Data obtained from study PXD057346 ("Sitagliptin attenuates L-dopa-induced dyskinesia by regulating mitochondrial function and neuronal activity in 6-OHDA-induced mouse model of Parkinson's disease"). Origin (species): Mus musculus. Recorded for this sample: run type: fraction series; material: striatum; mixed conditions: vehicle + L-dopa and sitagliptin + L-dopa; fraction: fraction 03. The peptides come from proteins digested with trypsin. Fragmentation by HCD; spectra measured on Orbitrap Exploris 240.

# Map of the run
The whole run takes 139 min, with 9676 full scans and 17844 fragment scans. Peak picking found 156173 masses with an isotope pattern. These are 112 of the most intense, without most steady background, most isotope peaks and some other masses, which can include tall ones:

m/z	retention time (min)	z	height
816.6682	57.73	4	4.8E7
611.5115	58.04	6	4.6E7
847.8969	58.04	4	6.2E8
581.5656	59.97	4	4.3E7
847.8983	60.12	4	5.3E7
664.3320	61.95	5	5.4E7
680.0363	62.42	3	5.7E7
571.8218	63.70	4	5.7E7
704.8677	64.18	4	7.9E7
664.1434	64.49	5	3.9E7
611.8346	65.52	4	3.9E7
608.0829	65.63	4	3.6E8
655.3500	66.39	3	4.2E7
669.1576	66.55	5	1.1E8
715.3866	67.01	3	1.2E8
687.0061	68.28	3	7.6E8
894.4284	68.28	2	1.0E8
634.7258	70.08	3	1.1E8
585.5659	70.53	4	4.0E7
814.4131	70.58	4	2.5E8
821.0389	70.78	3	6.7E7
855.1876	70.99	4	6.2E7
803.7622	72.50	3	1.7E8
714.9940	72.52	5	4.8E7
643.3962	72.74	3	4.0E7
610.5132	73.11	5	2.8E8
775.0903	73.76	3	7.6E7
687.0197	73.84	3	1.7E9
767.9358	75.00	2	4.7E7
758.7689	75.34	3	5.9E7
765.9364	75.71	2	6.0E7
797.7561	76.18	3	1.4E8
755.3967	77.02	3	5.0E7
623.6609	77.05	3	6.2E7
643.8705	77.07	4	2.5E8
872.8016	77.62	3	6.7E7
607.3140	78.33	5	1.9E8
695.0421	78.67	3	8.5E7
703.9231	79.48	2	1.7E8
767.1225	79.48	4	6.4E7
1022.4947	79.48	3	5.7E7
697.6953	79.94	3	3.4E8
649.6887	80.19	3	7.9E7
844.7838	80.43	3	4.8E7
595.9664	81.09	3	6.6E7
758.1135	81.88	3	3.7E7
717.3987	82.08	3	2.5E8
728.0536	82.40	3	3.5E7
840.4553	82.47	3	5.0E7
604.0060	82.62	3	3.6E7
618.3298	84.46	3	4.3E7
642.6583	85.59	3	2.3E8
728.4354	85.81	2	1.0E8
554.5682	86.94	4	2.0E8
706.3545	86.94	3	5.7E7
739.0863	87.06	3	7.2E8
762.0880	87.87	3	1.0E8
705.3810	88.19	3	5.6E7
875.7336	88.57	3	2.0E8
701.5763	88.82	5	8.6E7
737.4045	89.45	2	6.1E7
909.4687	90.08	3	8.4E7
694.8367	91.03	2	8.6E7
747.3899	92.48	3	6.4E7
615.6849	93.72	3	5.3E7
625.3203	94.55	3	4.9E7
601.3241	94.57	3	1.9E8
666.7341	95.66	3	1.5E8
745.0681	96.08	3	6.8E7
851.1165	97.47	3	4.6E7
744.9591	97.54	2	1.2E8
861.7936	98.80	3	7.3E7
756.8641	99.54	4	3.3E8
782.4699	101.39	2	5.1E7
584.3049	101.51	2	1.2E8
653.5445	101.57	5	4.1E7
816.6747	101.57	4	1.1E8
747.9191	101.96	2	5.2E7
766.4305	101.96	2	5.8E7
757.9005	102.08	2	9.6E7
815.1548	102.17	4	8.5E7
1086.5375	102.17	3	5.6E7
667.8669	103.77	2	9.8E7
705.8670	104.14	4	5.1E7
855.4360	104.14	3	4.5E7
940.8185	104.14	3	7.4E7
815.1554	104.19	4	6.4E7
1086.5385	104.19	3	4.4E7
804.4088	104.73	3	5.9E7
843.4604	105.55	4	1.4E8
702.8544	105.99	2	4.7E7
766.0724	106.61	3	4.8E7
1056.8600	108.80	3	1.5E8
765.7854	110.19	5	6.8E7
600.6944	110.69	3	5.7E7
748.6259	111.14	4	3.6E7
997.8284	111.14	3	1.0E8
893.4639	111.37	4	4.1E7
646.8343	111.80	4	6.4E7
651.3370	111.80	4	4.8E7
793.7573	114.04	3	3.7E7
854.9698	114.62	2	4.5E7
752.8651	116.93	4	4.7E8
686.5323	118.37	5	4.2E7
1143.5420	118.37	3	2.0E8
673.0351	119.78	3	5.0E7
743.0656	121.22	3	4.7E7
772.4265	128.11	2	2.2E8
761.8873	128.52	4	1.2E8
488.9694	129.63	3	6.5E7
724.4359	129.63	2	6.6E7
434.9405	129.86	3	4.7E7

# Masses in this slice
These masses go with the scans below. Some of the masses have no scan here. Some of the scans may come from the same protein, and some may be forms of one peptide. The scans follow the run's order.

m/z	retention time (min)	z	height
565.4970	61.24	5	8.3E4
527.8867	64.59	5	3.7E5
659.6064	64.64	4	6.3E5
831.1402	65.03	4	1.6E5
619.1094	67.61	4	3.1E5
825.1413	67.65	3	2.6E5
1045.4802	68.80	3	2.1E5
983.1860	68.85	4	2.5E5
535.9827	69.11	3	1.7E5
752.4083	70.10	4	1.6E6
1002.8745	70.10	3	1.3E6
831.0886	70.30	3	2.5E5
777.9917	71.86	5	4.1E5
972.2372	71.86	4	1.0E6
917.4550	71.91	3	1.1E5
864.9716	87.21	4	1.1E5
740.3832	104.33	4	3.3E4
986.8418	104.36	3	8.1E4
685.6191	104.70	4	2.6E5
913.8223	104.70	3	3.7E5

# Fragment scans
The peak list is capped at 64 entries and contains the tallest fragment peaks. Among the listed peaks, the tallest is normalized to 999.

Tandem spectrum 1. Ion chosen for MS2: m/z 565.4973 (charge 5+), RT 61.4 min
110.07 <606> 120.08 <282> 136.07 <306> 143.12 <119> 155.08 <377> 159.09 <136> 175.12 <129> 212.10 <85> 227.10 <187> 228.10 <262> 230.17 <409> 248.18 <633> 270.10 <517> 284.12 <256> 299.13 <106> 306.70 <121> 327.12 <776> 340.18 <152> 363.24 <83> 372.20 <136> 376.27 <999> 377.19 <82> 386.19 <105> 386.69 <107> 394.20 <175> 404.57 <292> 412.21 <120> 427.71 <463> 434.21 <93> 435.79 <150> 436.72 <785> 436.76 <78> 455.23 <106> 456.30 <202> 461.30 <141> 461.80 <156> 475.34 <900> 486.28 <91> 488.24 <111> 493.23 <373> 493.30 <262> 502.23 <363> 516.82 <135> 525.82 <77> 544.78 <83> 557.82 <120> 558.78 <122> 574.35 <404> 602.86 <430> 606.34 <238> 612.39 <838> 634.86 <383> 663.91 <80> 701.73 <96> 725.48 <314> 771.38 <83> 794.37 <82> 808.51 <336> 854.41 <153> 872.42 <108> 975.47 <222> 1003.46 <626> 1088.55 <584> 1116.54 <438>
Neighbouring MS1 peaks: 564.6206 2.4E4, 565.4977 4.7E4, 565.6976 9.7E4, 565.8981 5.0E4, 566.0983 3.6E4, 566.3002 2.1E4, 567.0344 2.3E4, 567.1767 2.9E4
Peak identities: [(376.27, "y1"), (475.34, "y2"), (612.39, "y3"), (306.70, "y3(2+)"), (725.48, "y4"), (363.24, "y4(2+)"), (436.76, "y5(2+)"), (493.30, "y6(2+)"), (557.82, "y7(2+)"), (606.34, "y8(2+)"), (404.57, "y8(3+)"), (634.86, "y9(2+)"), (434.21, "b4"), (771.38, "b7"), (386.19, "b7(2+)"), (872.42, "b8"), (436.72, "b8(2+)"), (1003.46, "b9"), (502.23, "b9(2+)"), (1116.54, "b10"), (558.78, "b10(2+)"), (808.51, "y5-CH4SO"), (461.30, "y6-CH4SO(2+)"), (525.82, "y7-CH4SO(2+)"), (574.35, "y8-CH4SO(2+)"), (602.86, "y9-CH4SO(2+)"), (377.19, "b7-H2O(2+)"), (854.41, "b8-H2O"), (427.71, "b8-H2O(2+)"), (493.23, "b9-H2O(2+)"), (975.47, "a9"), (1088.55, "a10"), (155.08, "internal-PG"), (227.10, "internal-PE"), (270.10, "internal-PGD"), (284.12, "internal-GPE"), (327.12, "internal-PGDG"), (340.18, "internal-PEL"), (110.07, "H immonium"), (136.07, "Y immonium"), (230.17, "cleaved tag"), (461.80, "y6-CH4SO(2+) 13C")]
Proposed peptides:
#1 YGGRHTVTMIPGDGIGPELM[Oxidation]LHVK[TMT6plex] (very strong, 99%)
Source protein: Isocitrate dehydrogenase [NAD] subunit gamma 1, mitochondrial (Idh3g, P70404)

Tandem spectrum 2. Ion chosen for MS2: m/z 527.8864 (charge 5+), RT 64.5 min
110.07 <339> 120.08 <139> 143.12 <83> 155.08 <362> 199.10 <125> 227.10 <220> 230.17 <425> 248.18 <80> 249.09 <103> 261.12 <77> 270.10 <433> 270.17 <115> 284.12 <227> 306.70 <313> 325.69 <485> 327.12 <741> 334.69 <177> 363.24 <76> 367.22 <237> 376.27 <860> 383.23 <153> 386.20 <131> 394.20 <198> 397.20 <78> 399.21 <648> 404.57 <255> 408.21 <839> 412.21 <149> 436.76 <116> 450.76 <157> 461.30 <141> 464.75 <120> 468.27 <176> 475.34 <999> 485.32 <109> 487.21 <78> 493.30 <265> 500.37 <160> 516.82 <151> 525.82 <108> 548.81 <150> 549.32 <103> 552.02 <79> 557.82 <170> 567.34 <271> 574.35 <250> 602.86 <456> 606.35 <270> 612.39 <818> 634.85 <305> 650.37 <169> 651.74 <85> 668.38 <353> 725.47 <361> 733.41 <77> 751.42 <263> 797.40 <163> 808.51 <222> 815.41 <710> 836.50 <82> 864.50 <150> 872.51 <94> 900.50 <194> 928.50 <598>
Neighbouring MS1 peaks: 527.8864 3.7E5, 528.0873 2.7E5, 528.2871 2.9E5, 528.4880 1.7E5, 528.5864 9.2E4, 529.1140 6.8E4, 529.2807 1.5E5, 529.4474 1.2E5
Relative to scan 1, the neutral mass is about 188.05 Da lighter. The peaks in common include scan 1's y4, y4(2+), y5(2+), y6(2+), y7(2+), y8(2+), y8(3+) and y9(2+). Shifted by that mass, divided by the ion's charge: scan 1's b9 to 815.41 (b5 here), b9(2+) to 408.21 (b5(2+) here), b10 to 928.50 (b6 here), b10(2+) to 464.75 (b6(2+) here).
Peak identities: [(376.27, "y1"), (475.34, "y2"), (612.39, "y3"), (306.70, "y3(2+)"), (725.47, "y4"), (363.24, "y4(2+)"), (872.51, "y5"), (436.76, "y5(2+)"), (493.30, "y6(2+)"), (557.82, "y7(2+)"), (606.35, "y8(2+)"), (404.57, "y8(3+)"), (634.85, "y9(2+)"), (367.22, "b1"), (468.27, "b2"), (567.34, "b3"), (668.38, "b4"), (334.69, "b4(2+)"), (815.41, "b5"), (408.21, "b5(2+)"), (928.50, "b6"), (464.75, "b6(2+)"), (808.51, "y5-CH4SO"), (461.30, "y6-CH4SO(2+)"), (525.82, "y7-CH4SO(2+)"), (548.81, "y7-H2O(2+)"), (574.35, "y8-CH4SO(2+)"), (602.86, "y9-CH4SO(2+)"), (549.32, "b3-H2O"), (650.37, "b4-H2O"), (325.69, "b4-H2O(2+)"), (751.42, "b5-CH4SO"), (797.40, "b5-H2O"), (399.21, "b5-H2O(2+)"), (864.50, "b6-CH4SO"), (900.50, "a6"), (155.08, "internal-PG"), (199.10, "internal-PE-CO"), (227.10, "internal-PE"), (249.09, "internal-TM[Oxidation]"), (261.12, "internal-M[Oxidation]I"), (270.10, "internal-PGD"), (284.12, "internal-GPE"), (327.12, "internal-PGDG"), (397.20, "internal-IGPE"), (487.21, "internal-PELM[Oxidation]"), (110.07, "H immonium"), (230.17, "cleaved tag")]
Proposed peptides:
#1 [TMT6plex]-HTVTM[Oxidation]IPGDGIGPELM[Oxidation]LHVK[TMT6plex] (very strong, 99%)
Source protein: Isocitrate dehydrogenase [NAD] subunit gamma 1, mitochondrial (Idh3g, P70404)

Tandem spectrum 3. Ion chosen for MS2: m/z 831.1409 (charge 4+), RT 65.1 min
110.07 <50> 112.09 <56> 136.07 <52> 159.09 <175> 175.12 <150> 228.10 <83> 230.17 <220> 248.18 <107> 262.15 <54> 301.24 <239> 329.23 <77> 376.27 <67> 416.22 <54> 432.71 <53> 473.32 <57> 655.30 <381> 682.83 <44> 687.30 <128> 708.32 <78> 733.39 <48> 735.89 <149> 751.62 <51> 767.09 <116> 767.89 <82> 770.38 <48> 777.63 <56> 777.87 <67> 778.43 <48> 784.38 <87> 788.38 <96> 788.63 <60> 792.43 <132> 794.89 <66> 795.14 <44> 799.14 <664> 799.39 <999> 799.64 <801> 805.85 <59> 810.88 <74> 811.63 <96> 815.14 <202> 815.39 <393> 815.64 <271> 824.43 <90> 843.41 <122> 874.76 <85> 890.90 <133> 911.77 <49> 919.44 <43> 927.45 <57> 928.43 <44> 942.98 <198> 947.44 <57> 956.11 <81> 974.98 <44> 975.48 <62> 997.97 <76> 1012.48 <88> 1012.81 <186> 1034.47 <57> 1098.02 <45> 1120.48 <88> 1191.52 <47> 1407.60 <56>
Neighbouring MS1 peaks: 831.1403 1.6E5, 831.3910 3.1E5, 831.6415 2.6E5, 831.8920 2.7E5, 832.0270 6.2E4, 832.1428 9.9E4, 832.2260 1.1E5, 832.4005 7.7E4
Peak identities: [(175.12, "y1"), (262.15, "y2"), (687.30, "y12(2+)"), (329.23, "b1"), (682.83, "b10(2+)"), (767.89, "b12(2+)"), (824.43, "b13(2+)"), (974.98, "b15(2+)"), (416.22, "y4-CH4SO"), (708.32, "y6-CH4SO"), (655.30, "y12-CH4SO(2+)"), (843.41, "b6-CH4SO"), (301.24, "a1"), (815.14, "precursor-CH4SO(4+)"), (112.09, "R-NH3 immonium"), (136.07, "Y immonium"), (159.09, "W immonium"), (230.17, "cleaved tag"), (815.39, "precursor-CH4SO(4+) 13C"), (815.64, "precursor-CH4SO(4+) 13C2"), (975.48, "b15(2+) 13C")]
Proposed peptides:
#1 [TMT6plex]-VM[Oxidation]C[Carbamidomethyl]VGDRTVTLGIWDTAGSERYEAM[Oxidation]SR (strong, 90%)
Source protein: Ras-related protein Rab-24 (Rab24, P35290)

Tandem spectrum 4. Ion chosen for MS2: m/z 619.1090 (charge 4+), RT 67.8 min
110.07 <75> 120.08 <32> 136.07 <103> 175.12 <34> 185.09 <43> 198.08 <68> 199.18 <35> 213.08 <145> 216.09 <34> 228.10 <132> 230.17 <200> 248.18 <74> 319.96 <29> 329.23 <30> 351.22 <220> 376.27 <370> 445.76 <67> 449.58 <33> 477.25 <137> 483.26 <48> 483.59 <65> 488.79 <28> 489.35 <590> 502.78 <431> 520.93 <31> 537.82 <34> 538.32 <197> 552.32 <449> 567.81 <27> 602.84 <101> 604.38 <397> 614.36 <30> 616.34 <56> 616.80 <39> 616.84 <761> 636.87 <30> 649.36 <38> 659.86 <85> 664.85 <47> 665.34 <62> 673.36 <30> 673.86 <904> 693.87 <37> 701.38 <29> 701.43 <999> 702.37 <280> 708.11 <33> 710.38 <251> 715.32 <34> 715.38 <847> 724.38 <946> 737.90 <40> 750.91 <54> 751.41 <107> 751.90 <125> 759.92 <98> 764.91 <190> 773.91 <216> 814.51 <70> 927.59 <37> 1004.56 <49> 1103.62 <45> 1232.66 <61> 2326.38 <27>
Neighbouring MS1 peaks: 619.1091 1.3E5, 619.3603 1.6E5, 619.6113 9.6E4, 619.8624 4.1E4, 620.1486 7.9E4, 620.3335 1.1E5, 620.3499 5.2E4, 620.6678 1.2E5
Peak identities: [(376.27, "y1"), (489.35, "y2"), (604.38, "y3"), (701.43, "y4"), (351.22, "y4(2+)"), (814.51, "y5"), (927.59, "y6"), (445.76, "b4(2+)"), (1004.56, "b5"), (502.78, "b5(2+)"), (1103.62, "b6"), (552.32, "b6(2+)"), (1232.66, "b7"), (616.84, "b7(2+)"), (673.86, "b8(2+)"), (724.38, "b9(2+)"), (773.91, "b10(2+)"), (664.85, "b8-H2O(2+)"), (665.34, "b8-NH3(2+)"), (715.38, "b9-H2O(2+)"), (764.91, "b10-H2O(2+)"), (185.09, "internal-PD-CO"), (198.08, "internal-NT-H2O"), (213.08, "internal-PD"), (216.09, "internal-NT"), (230.17, "cleaved tag")]
Proposed peptides:
#1 [TMT6plex]-SK[TMT6plex]SENVENTVIIPDIK[TMT6plex] (very strong, 99%)
Source protein: E3 ubiquitin-protein ligase MYCBP2 (Mycbp2, Q7TPH6)

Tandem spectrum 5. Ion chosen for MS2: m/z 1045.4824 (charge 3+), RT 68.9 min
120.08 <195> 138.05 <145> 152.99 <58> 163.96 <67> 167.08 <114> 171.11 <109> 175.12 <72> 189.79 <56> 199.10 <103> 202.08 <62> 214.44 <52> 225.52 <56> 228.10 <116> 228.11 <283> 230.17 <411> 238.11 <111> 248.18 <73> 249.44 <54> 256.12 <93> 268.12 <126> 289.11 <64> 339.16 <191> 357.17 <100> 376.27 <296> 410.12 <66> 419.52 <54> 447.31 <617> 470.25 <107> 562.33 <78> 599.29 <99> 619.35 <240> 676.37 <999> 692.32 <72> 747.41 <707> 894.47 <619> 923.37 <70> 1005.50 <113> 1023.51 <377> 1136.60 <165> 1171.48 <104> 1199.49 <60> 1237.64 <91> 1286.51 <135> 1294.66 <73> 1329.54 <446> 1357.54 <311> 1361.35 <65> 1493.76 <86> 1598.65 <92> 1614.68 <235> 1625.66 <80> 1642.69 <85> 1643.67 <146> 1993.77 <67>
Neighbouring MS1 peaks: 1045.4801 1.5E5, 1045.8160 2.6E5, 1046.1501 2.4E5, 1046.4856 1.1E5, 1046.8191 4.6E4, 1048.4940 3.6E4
Peak identities: [(376.27, "y1"), (447.31, "y2"), (562.33, "y3"), (619.35, "y4"), (676.37, "y5"), (747.41, "y6"), (894.47, "y7"), (1023.51, "y8"), (1136.60, "y9"), (1237.64, "y10"), (1294.66, "y11"), (202.08, "b2"), (289.11, "b3"), (923.37, "b8"), (1286.51, "b11"), (1357.54, "b12"), (1005.50, "y8-H2O"), (1329.54, "a12"), (171.11, "internal-TP-CO"), (199.10, "internal-TP"), (238.11, "internal-SAP-H2O"), (256.12, "internal-SAP"), (357.17, "internal-APST"), (470.25, "internal-PTGTL"), (599.29, "internal-PTGTLE"), (120.08, "F immonium"), (230.17, "cleaved tag")]
Proposed peptides:
#1 SNSFSDEREFSAPSTPTGTLEFAGGDAK[TMT6plex] (very strong, 99%)
Source protein: AHNAK nucleoprotein (Ahnak, E9Q616)

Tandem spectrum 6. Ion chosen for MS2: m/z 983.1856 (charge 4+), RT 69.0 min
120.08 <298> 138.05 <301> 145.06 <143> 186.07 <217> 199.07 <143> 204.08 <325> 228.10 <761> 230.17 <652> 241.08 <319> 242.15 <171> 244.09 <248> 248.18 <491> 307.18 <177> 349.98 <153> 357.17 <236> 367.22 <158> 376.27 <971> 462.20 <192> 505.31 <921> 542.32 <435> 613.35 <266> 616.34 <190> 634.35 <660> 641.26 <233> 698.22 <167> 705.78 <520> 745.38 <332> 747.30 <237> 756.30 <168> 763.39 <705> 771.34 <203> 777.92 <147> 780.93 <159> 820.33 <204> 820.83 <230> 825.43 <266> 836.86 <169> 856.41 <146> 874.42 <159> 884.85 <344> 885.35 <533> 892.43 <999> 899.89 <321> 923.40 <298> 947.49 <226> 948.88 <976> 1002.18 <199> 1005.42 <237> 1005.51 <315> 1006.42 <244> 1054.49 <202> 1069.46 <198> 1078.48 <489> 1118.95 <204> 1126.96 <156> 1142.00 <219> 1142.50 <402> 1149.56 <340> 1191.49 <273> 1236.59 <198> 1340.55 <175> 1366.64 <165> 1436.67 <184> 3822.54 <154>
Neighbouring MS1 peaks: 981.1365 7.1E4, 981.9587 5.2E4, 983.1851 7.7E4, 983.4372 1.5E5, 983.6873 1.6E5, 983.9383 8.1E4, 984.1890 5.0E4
Peak identities: [(376.27, "y1"), (505.31, "y2"), (634.35, "y3"), (763.39, "y4"), (892.43, "y5"), (1005.51, "y6"), (1149.56, "y8"), (1236.59, "y9"), (1436.67, "y11"), (923.40, "b6"), (462.20, "b6(2+)"), (641.26, "b10(2+)"), (705.78, "b11(2+)"), (756.30, "b12(2+)"), (820.33, "b13(2+)"), (884.85, "b14(2+)"), (948.88, "b15(2+)"), (1005.42, "b16(2+)"), (1069.46, "b17(2+)"), (1126.96, "b18(2+)"), (616.34, "y3-H2O"), (745.38, "y4-H2O"), (874.42, "y5-H2O"), (542.32, "b3-H3PO4"), (613.35, "b4-H3PO4"), (307.18, "b4-H3PO4(2+)"), (825.43, "b6-H3PO4"), (1054.49, "b9-H3PO4"), (747.30, "b12-H2O(2+)"), (771.34, "b13-H3PO4(2+)"), (899.89, "b15-H3PO4(2+)"), (1142.00, "b19-H3PO4(2+)"), (145.06, "internal-SG"), (242.15, "internal-QL"), (244.09, "internal-QD"), (357.17, "internal-LQD"), (230.17, "cleaved tag"), (820.83, "b13(2+) 13C"), (885.35, "b14(2+) 13C"), (1142.50, "b19-H3PO4(2+) 13C")]
Proposed peptides:
#1 [TMT6plex]-SRS[Phospho]APDGGDEETQEQLQDQIAESGSIEEEEK[TMT6plex] (moderate, 65%)
#2 [TMT6plex]-S[Phospho]RSAPDGGDEETQEQLQDQIAESGSIEEEEK[TMT6plex] (very weak, 30%)
Source protein: WD repeat and FYVE domain-containing protein 3 (Wdfy3, Q6VNB8)

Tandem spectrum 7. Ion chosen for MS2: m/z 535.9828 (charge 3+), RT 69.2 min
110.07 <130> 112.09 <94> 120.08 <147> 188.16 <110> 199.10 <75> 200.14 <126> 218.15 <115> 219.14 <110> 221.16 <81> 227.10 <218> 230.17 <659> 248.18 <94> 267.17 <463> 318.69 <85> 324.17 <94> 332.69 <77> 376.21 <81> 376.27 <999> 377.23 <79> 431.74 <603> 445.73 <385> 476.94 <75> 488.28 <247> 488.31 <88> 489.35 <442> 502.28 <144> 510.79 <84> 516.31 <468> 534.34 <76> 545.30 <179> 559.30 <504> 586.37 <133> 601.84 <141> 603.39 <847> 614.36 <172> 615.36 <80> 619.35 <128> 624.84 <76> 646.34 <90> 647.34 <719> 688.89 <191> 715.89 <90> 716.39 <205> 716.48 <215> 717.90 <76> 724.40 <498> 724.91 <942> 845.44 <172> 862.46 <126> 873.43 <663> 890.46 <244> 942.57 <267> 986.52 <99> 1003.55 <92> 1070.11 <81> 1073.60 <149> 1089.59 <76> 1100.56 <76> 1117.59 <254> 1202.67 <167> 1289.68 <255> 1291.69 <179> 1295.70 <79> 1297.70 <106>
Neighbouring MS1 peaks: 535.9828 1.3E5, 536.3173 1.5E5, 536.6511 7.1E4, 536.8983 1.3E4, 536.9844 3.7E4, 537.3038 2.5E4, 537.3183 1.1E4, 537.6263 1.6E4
Peak identities: [(376.27, "y1"), (489.35, "y2"), (603.39, "y3"), (716.48, "y4"), (942.57, "y6"), (1073.60, "y7"), (615.36, "y8(2+)"), (377.23, "b1"), (267.17, "b2(2+)"), (332.69, "b3(2+)"), (890.46, "b5"), (445.73, "b5(2+)"), (1003.55, "b6"), (502.28, "b6(2+)"), (1117.59, "b7"), (559.30, "b7(2+)"), (586.37, "y3-NH3"), (516.31, "b2-NH3"), (647.34, "b3-NH3"), (324.17, "b3-NH3(2+)"), (873.43, "b5-NH3"), (986.52, "b6-NH3"), (1100.56, "b7-NH3"), (862.46, "a5"), (1089.59, "a7"), (199.10, "internal-PE-CO"), (227.10, "internal-PE"), (112.09, "R-NH3 immonium"), (120.08, "F immonium"), (230.17, "cleaved tag")]
Proposed peptides:
#1 [TMT6plex]-FRMPEINIK[TMT6plex] (very strong, 99%)
Source protein: AHNAK nucleoprotein (Ahnak, E9Q616)

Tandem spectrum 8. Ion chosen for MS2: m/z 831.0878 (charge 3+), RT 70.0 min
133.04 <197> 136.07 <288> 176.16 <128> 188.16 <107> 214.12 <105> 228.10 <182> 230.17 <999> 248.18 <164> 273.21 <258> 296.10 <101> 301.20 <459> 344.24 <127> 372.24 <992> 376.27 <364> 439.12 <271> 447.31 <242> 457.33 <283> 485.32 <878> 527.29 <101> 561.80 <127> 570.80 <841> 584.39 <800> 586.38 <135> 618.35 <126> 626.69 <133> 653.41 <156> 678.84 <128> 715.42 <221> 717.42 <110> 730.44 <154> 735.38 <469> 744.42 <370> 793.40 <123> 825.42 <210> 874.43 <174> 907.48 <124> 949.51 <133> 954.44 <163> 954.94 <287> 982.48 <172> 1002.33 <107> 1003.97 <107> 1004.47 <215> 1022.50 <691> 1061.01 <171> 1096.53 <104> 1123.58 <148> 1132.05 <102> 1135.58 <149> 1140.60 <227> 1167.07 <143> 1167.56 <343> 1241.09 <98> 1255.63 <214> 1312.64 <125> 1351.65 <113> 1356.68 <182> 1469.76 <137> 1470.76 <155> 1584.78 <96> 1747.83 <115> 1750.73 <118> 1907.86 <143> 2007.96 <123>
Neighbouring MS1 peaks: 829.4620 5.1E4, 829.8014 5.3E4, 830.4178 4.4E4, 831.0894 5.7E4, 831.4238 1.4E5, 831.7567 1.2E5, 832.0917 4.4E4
Peak identities: [(376.27, "y1"), (447.31, "y2"), (527.29, "y7(2+)"), (1140.60, "y8"), (570.80, "y8(2+)"), (1255.63, "y9"), (1356.68, "y10"), (678.84, "y10(2+)"), (1469.76, "y11"), (735.38, "y11(2+)"), (1584.78, "y12"), (1747.83, "y13"), (874.43, "y13(2+)"), (1907.86, "y14"), (954.44, "y14(2+)"), (1003.97, "y15(2+)"), (301.20, "b1"), (372.24, "b2"), (485.32, "b3"), (584.39, "b4"), (744.42, "b5"), (907.48, "b6"), (1022.50, "b7"), (1135.58, "b8"), (1351.65, "b10"), (586.38, "y3-NH3"), (715.42, "y4-NH3"), (949.51, "y6-NH3"), (1123.58, "y8-NH3"), (561.80, "y8-H2O(2+)"), (273.21, "a1"), (344.24, "a2"), (457.33, "a3"), (825.42, "precursor-NH3(3+)"), (439.12, "internal-C[Carbamidomethyl]YD"), (133.04, "C(cam) immonium"), (136.07, "Y immonium"), (230.17, "cleaved tag"), (954.94, "y14(2+) 13C"), (1004.47, "y15(2+) 13C"), (1470.76, "y11 13C")]
Proposed peptides:
#1 [TMT6plex]-AAIVC[Carbamidomethyl]YDLTDSSSFERAK[TMT6plex] (very strong, 99%)
Source protein: Ras-related protein Rab-24 (Rab24, P35290)

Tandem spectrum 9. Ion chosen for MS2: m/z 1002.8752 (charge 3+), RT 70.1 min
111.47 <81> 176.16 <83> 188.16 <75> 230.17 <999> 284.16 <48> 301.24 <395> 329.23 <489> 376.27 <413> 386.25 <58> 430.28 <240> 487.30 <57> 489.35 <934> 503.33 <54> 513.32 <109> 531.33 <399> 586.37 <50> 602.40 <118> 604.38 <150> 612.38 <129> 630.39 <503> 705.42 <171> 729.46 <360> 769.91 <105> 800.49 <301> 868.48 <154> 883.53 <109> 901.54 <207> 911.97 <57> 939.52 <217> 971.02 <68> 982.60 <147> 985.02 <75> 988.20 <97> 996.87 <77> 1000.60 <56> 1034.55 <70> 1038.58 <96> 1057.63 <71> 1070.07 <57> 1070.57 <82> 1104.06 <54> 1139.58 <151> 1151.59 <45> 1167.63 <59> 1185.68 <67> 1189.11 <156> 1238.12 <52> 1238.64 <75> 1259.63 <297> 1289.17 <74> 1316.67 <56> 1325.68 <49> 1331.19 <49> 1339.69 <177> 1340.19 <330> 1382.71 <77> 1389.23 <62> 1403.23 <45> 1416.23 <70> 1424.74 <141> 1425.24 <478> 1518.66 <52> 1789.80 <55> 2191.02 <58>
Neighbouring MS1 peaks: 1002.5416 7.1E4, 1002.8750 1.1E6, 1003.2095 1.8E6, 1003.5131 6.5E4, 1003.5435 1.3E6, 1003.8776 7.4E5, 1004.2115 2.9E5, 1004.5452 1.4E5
Peak identities: [(376.27, "y1"), (489.35, "y2"), (604.38, "y3"), (705.42, "y4"), (868.48, "y5"), (939.52, "y6"), (1038.58, "y7"), (1167.63, "y8"), (1382.71, "y10"), (769.91, "y11(2+)"), (1104.06, "y18(2+)"), (1139.58, "y19(2+)"), (1189.11, "y20(2+)"), (1238.64, "y21(2+)"), (1289.17, "y22(2+)"), (1339.69, "y23(2+)"), (329.23, "b1"), (430.28, "b2"), (531.33, "b3"), (630.39, "b4"), (729.46, "b5"), (800.49, "b6"), (901.54, "b7"), (1000.60, "b8"), (1057.63, "b9"), (1185.68, "b10"), (985.02, "b17(2+)"), (1034.55, "b18(2+)"), (1070.07, "b19(2+)"), (1151.59, "b20(2+)"), (1259.63, "b22(2+)"), (586.37, "y3-H2O"), (513.32, "b3-H2O"), (612.38, "b4-H2O"), (883.53, "b7-H2O"), (982.60, "b8-H2O"), (301.24, "a1"), (503.33, "a3"), (602.40, "a4"), (996.87, "precursor-H2O(3+)"), (230.17, "cleaved tag"), (1070.57, "b19(2+) 13C"), (1340.19, "y23(2+) 13C")]
Proposed peptides:
#1 [TMT6plex]-VTTVVATVGQGPERSQEVAYTDIK[TMT6plex] (very strong, 99%)
Source protein: Glycogen synthase kinase-3 alpha (Gsk3a, Q2NL51)

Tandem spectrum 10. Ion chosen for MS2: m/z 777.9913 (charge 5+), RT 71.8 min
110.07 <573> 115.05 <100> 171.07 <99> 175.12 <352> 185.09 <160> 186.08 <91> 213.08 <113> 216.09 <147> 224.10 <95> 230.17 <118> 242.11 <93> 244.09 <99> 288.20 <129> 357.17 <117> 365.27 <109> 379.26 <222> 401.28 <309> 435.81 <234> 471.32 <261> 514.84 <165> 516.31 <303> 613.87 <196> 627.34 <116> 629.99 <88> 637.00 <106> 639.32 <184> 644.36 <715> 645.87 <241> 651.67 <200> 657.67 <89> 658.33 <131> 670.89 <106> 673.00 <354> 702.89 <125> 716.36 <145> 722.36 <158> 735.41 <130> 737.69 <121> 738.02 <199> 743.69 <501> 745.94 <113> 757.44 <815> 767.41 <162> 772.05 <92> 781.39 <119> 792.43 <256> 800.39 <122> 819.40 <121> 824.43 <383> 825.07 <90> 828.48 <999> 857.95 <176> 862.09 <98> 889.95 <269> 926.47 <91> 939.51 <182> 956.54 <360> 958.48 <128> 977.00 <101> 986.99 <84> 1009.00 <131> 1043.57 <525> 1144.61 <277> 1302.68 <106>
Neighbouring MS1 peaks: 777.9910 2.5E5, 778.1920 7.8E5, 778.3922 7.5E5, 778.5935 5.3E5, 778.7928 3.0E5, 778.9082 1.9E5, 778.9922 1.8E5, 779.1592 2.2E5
Peak identities: [(175.12, "y1"), (288.20, "y2"), (401.28, "y3"), (516.31, "y4"), (644.36, "y5"), (757.44, "y6"), (828.48, "y7"), (956.54, "y8"), (1043.57, "y9"), (1144.61, "y10"), (1302.68, "y12"), (379.26, "b3(2+)"), (435.81, "b4(2+)"), (471.32, "b5(2+)"), (514.84, "b6(2+)"), (645.87, "b8(2+)"), (702.89, "b9(2+)"), (767.41, "b10(2+)"), (824.43, "b11(2+)"), (889.95, "b12(2+)"), (958.48, "b13(2+)"), (639.32, "b13(3+)"), (1009.00, "b14(2+)"), (673.00, "b14(3+)"), (743.69, "b16(3+)"), (781.39, "b17(3+)"), (800.39, "b18(3+)"), (819.40, "b19(3+)"), (862.09, "b20(3+)"), (627.34, "y5-NH3"), (939.51, "y8-NH3"), (926.47, "y18-H2O(2+)"), (977.00, "y19-H2O(2+)"), (115.05, "internal-GG"), (185.09, "internal-PD-CO"), (186.08, "internal-GQ"), (213.08, "internal-PD"), (216.09, "internal-SQ"), (244.09, "internal-NE"), (357.17, "internal-IQD"), (110.07, "H immonium"), (230.17, "cleaved tag")]
Proposed peptides:
#1 [TMT6plex]-K[TMT6plex]AVLASM[Oxidation]DNENMHTPDIGGQGTTSQAIQDIIR (very strong, 99%)
Source protein: Isocitrate dehydrogenase [NAD] subunit gamma 1, mitochondrial (Idh3g, P70404)

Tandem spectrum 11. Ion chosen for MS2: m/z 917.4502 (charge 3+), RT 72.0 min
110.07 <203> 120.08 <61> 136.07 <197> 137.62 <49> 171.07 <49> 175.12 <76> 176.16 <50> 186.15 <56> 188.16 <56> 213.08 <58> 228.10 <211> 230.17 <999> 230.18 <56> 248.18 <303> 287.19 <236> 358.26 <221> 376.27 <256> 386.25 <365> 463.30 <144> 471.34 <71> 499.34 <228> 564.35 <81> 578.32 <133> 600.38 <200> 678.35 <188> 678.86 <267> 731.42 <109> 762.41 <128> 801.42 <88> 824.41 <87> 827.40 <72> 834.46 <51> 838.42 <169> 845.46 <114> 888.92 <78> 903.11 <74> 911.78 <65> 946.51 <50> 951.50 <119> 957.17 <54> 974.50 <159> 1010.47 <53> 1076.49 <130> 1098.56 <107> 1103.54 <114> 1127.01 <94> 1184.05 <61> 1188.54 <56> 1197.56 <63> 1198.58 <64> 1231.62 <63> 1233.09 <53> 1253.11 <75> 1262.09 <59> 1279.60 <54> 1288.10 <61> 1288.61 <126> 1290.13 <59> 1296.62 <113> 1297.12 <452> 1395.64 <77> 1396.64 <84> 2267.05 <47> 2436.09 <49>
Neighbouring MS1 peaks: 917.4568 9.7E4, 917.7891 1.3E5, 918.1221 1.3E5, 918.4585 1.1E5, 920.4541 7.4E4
Peak identities: [(376.27, "y1"), (463.30, "y2"), (564.35, "y3"), (838.42, "y5"), (951.50, "y6"), (1098.56, "y7"), (678.35, "y9(2+)"), (824.41, "y11(2+)"), (888.92, "y12(2+)"), (1010.47, "y14(2+)"), (287.19, "b1"), (386.25, "b2"), (499.34, "b3"), (600.38, "b4"), (731.42, "b5"), (845.46, "b6"), (974.50, "b7"), (1103.54, "b8"), (1395.64, "b10"), (358.26, "a2"), (471.34, "a3"), (946.51, "a7"), (911.78, "precursor-NH3(3+)"), (120.08, "F immonium"), (136.07, "Y immonium"), (230.17, "cleaved tag"), (678.86, "y9(2+) 13C"), (1396.64, "b10 13C")]
Proposed peptides:
#1 [TMT6plex]-GVITMNEEYETRFLC[Carbamidomethyl]NTSK[TMT6plex] (strong, 90%)
Source protein: Phosphatidylglycerophosphatase and protein-tyrosine phosphatase 1 (Ptpmt1, Q66GT5)

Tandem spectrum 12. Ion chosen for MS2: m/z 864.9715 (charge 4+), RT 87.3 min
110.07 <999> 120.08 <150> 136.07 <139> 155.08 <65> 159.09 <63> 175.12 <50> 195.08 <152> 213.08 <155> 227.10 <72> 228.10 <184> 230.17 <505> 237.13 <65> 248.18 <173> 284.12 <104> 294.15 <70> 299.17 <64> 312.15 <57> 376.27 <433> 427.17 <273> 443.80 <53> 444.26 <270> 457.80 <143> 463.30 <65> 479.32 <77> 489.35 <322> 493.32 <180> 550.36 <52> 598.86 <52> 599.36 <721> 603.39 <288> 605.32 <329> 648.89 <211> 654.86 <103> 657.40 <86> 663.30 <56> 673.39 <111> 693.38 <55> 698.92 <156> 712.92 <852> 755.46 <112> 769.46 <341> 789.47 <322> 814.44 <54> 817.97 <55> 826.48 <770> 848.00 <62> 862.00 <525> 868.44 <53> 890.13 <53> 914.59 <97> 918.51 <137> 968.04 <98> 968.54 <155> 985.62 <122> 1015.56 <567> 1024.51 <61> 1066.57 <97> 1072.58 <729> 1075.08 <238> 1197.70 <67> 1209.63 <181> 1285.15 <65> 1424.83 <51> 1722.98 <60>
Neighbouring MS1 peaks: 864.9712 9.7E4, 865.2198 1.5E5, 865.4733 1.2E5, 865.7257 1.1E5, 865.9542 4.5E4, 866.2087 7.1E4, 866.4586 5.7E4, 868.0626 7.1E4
Peak identities: [(376.27, "y1"), (489.35, "y2"), (603.39, "y3"), (789.47, "y4"), (918.51, "y5"), (1015.56, "y6"), (1072.58, "y7"), (1209.63, "y8"), (605.32, "y8(2+)"), (654.86, "y9(2+)"), (444.26, "b2"), (914.59, "b4"), (457.80, "b4(2+)"), (985.62, "b5"), (493.32, "b5(2+)"), (1197.70, "b7"), (599.36, "b7(2+)"), (648.89, "b8(2+)"), (1424.83, "b9"), (712.92, "b9(2+)"), (769.46, "b10(2+)"), (826.48, "b11(2+)"), (1722.98, "b12"), (862.00, "b12(2+)"), (968.04, "b14(2+)"), (1075.08, "b16(2+)"), (890.13, "b21(3+)"), (817.97, "b11-NH3(2+)"), (1066.57, "b16-NH3(2+)"), (155.08, "internal-GP"), (195.08, "internal-HG"), (213.08, "internal-PD"), (227.10, "internal-PE"), (237.13, "internal-VH"), (284.12, "internal-APD"), (294.15, "internal-VHG"), (299.17, "internal-LNA"), (312.15, "internal-PDV"), (427.17, "internal-PDVD"), (657.40, "internal-DIK[TMT6plex]A"), (663.30, "internal-PDVDVH"), (110.07, "H immonium"), (159.09, "W immonium"), (230.17, "cleaved tag"), (968.54, "b14(2+) 13C")]
Proposed peptides:
#1 [TMT6plex]-VDIK[TMT6plex]APDVQLNAPDVDVHGPEWNLK[TMT6plex] (very strong, 99%)
Source protein: AHNAK nucleoprotein (Ahnak, E9Q616)

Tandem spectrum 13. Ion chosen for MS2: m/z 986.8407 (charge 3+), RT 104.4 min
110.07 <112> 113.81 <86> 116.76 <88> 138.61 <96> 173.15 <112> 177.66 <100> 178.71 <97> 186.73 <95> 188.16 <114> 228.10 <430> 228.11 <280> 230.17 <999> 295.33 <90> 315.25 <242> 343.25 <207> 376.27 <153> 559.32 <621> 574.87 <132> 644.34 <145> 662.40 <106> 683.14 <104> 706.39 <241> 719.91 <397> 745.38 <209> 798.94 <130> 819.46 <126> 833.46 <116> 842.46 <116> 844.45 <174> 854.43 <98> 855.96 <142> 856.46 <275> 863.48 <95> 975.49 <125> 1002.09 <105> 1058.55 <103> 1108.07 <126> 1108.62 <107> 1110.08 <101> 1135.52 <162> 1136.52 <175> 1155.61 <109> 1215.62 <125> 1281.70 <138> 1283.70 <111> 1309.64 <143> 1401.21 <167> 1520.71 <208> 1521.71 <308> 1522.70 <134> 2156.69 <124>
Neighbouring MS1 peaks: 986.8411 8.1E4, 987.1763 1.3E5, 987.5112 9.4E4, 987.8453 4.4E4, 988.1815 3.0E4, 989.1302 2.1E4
Peak identities: [(644.34, "y7"), (745.38, "y8"), (844.45, "y9"), (975.49, "y10"), (1135.52, "y11"), (1520.71, "y15"), (343.25, "b1"), (559.32, "b3"), (706.39, "b4"), (819.46, "b5"), (662.40, "b7(2+)"), (719.91, "b8(2+)"), (798.94, "b10(2+)"), (855.96, "b11(2+)"), (315.25, "a1"), (230.17, "cleaved tag"), (856.46, "b11(2+) 13C"), (1136.52, "y11 13C"), (1521.71, "y15 13C")]
Proposed peptides:
#1 [TMT6plex]-ITDFIK[TMT6plex]FDTGNLC[Carbamidomethyl]MVTGGANLGR (strong, 90%)
Source protein: Small ribosomal subunit protein eS4 (Rps4x, P62702)

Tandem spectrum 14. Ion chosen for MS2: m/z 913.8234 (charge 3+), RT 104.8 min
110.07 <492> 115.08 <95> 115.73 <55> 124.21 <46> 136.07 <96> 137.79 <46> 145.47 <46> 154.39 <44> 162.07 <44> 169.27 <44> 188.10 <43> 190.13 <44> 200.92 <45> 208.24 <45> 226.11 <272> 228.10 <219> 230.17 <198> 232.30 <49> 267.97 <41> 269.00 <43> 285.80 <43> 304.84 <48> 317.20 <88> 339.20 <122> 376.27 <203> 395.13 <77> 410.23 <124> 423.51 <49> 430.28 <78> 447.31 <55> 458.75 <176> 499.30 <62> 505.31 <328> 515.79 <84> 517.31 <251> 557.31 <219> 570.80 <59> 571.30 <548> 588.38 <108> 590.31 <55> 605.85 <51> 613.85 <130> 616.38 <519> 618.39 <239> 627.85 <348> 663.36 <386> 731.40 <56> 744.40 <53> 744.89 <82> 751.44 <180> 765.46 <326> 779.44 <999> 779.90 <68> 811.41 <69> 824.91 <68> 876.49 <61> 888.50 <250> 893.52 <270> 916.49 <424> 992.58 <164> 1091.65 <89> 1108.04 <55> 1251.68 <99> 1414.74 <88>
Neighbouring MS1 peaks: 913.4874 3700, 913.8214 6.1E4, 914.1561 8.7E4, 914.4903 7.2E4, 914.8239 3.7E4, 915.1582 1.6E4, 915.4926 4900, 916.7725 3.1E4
Peak identities: [(376.27, "y1"), (505.31, "y2"), (618.39, "y3"), (765.46, "y4"), (893.52, "y5"), (992.58, "y6"), (1091.65, "y7"), (1251.68, "y8"), (1414.74, "y9"), (317.20, "b1"), (430.28, "b2"), (517.31, "b3"), (616.38, "b4"), (779.44, "b5"), (916.49, "b6"), (458.75, "b6(2+)"), (571.30, "b8(2+)"), (627.85, "b9(2+)"), (663.36, "b10(2+)"), (744.89, "b11(2+)"), (824.91, "b12(2+)"), (876.49, "y5-NH3"), (499.30, "b3-H2O"), (588.38, "a4"), (751.44, "a5"), (888.50, "a6"), (226.11, "internal-PQ"), (339.20, "internal-PQL"), (395.13, "internal-AYC[Carbamidomethyl]"), (410.23, "internal-PQLA"), (110.07, "H immonium"), (136.07, "Y immonium"), (230.17, "cleaved tag")]
Proposed peptides:
#1 [TMT6plex]-SLSVYHPQLAYC[Carbamidomethyl]VVQFLEK[TMT6plex] (very strong, 99%)
Source protein: Serine/threonine-protein phosphatase 2A 56 kDa regulatory subunit gamma isoform (Ppp2r5c, Q60996)

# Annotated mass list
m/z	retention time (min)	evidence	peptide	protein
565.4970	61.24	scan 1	YGGRHTVTMIPGDGIGPELM[Oxidation]LHVK[TMT6plex]	Idh3g
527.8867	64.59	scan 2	[TMT6plex]-HTVTM[Oxidation]IPGDGIGPELM[Oxidation]LHVK[TMT6plex]	Idh3g
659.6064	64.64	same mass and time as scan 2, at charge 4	[TMT6plex]-HTVTM[Oxidation]IPGDGIGPELM[Oxidation]LHVK[TMT6plex]	Idh3g
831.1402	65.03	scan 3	[TMT6plex]-VM[Oxidation]C[Carbamidomethyl]VGDRTVTLGIWDTAGSERYEAM[Oxidation]SR	Rab24
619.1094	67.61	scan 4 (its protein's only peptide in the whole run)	[TMT6plex]-SK[TMT6plex]SENVENTVIIPDIK[TMT6plex]	Mycbp2 (rests on one peptide)
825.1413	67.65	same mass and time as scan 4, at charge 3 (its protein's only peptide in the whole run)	[TMT6plex]-SK[TMT6plex]SENVENTVIIPDIK[TMT6plex]	Mycbp2 (rests on one peptide)
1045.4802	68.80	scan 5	SNSFSDEREFSAPSTPTGTLEFAGGDAK[TMT6plex]	Ahnak
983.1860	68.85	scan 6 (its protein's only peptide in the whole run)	[TMT6plex]-SRS[Phospho]APDGGDEETQEQLQDQIAESGSIEEEEK[TMT6plex] (site uncertain)	Wdfy3 (rests on one peptide)
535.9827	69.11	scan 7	[TMT6plex]-FRMPEINIK[TMT6plex]	Ahnak
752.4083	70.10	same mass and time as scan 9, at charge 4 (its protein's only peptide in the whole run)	[TMT6plex]-VTTVVATVGQGPERSQEVAYTDIK[TMT6plex]	Gsk3a (rests on one peptide)
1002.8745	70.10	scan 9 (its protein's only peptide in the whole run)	[TMT6plex]-VTTVVATVGQGPERSQEVAYTDIK[TMT6plex]	Gsk3a (rests on one peptide)
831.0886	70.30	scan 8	[TMT6plex]-AAIVC[Carbamidomethyl]YDLTDSSSFERAK[TMT6plex]	Rab24
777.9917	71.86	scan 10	[TMT6plex]-K[TMT6plex]AVLASM[Oxidation]DNENMHTPDIGGQGTTSQAIQDIIR	Idh3g
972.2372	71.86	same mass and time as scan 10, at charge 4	[TMT6plex]-K[TMT6plex]AVLASM[Oxidation]DNENMHTPDIGGQGTTSQAIQDIIR	Idh3g
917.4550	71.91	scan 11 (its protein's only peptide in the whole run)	[TMT6plex]-GVITMNEEYETRFLC[Carbamidomethyl]NTSK[TMT6plex]	Ptpmt1 (rests on one peptide)
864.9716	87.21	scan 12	[TMT6plex]-VDIK[TMT6plex]APDVQLNAPDVDVHGPEWNLK[TMT6plex]	Ahnak
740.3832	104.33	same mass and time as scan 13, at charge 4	[TMT6plex]-ITDFIK[TMT6plex]FDTGNLC[Carbamidomethyl]MVTGGANLGR	Rps4x
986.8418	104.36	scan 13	[TMT6plex]-ITDFIK[TMT6plex]FDTGNLC[Carbamidomethyl]MVTGGANLGR	Rps4x
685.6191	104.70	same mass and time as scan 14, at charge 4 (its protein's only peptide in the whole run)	[TMT6plex]-SLSVYHPQLAYC[Carbamidomethyl]VVQFLEK[TMT6plex]	Ppp2r5c (rests on one peptide)
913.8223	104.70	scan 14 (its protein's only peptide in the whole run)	[TMT6plex]-SLSVYHPQLAYC[Carbamidomethyl]VVQFLEK[TMT6plex]	Ppp2r5c (rests on one peptide)

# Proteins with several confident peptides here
- Scans 1, 2 and 10: 3 peptides of Isocitrate dehydrogenase [NAD] subunit gamma 1, mitochondrial (Idh3g, P70404). These scans cover residues 51-74 and 350-381 of its 393 residues.
- Scans 3 and 8: 2 peptides of Ras-related protein Rab-24 (Rab24, P35290). These scans cover residues 49-75 and 83-100 of its 203 residues.
- Scans 5, 7 and 12: 3 peptides of AHNAK nucleoprotein (Ahnak, E9Q616). These scans cover residues 3177-3201, 4615-4623 and 5553-5580 of its 5656 residues.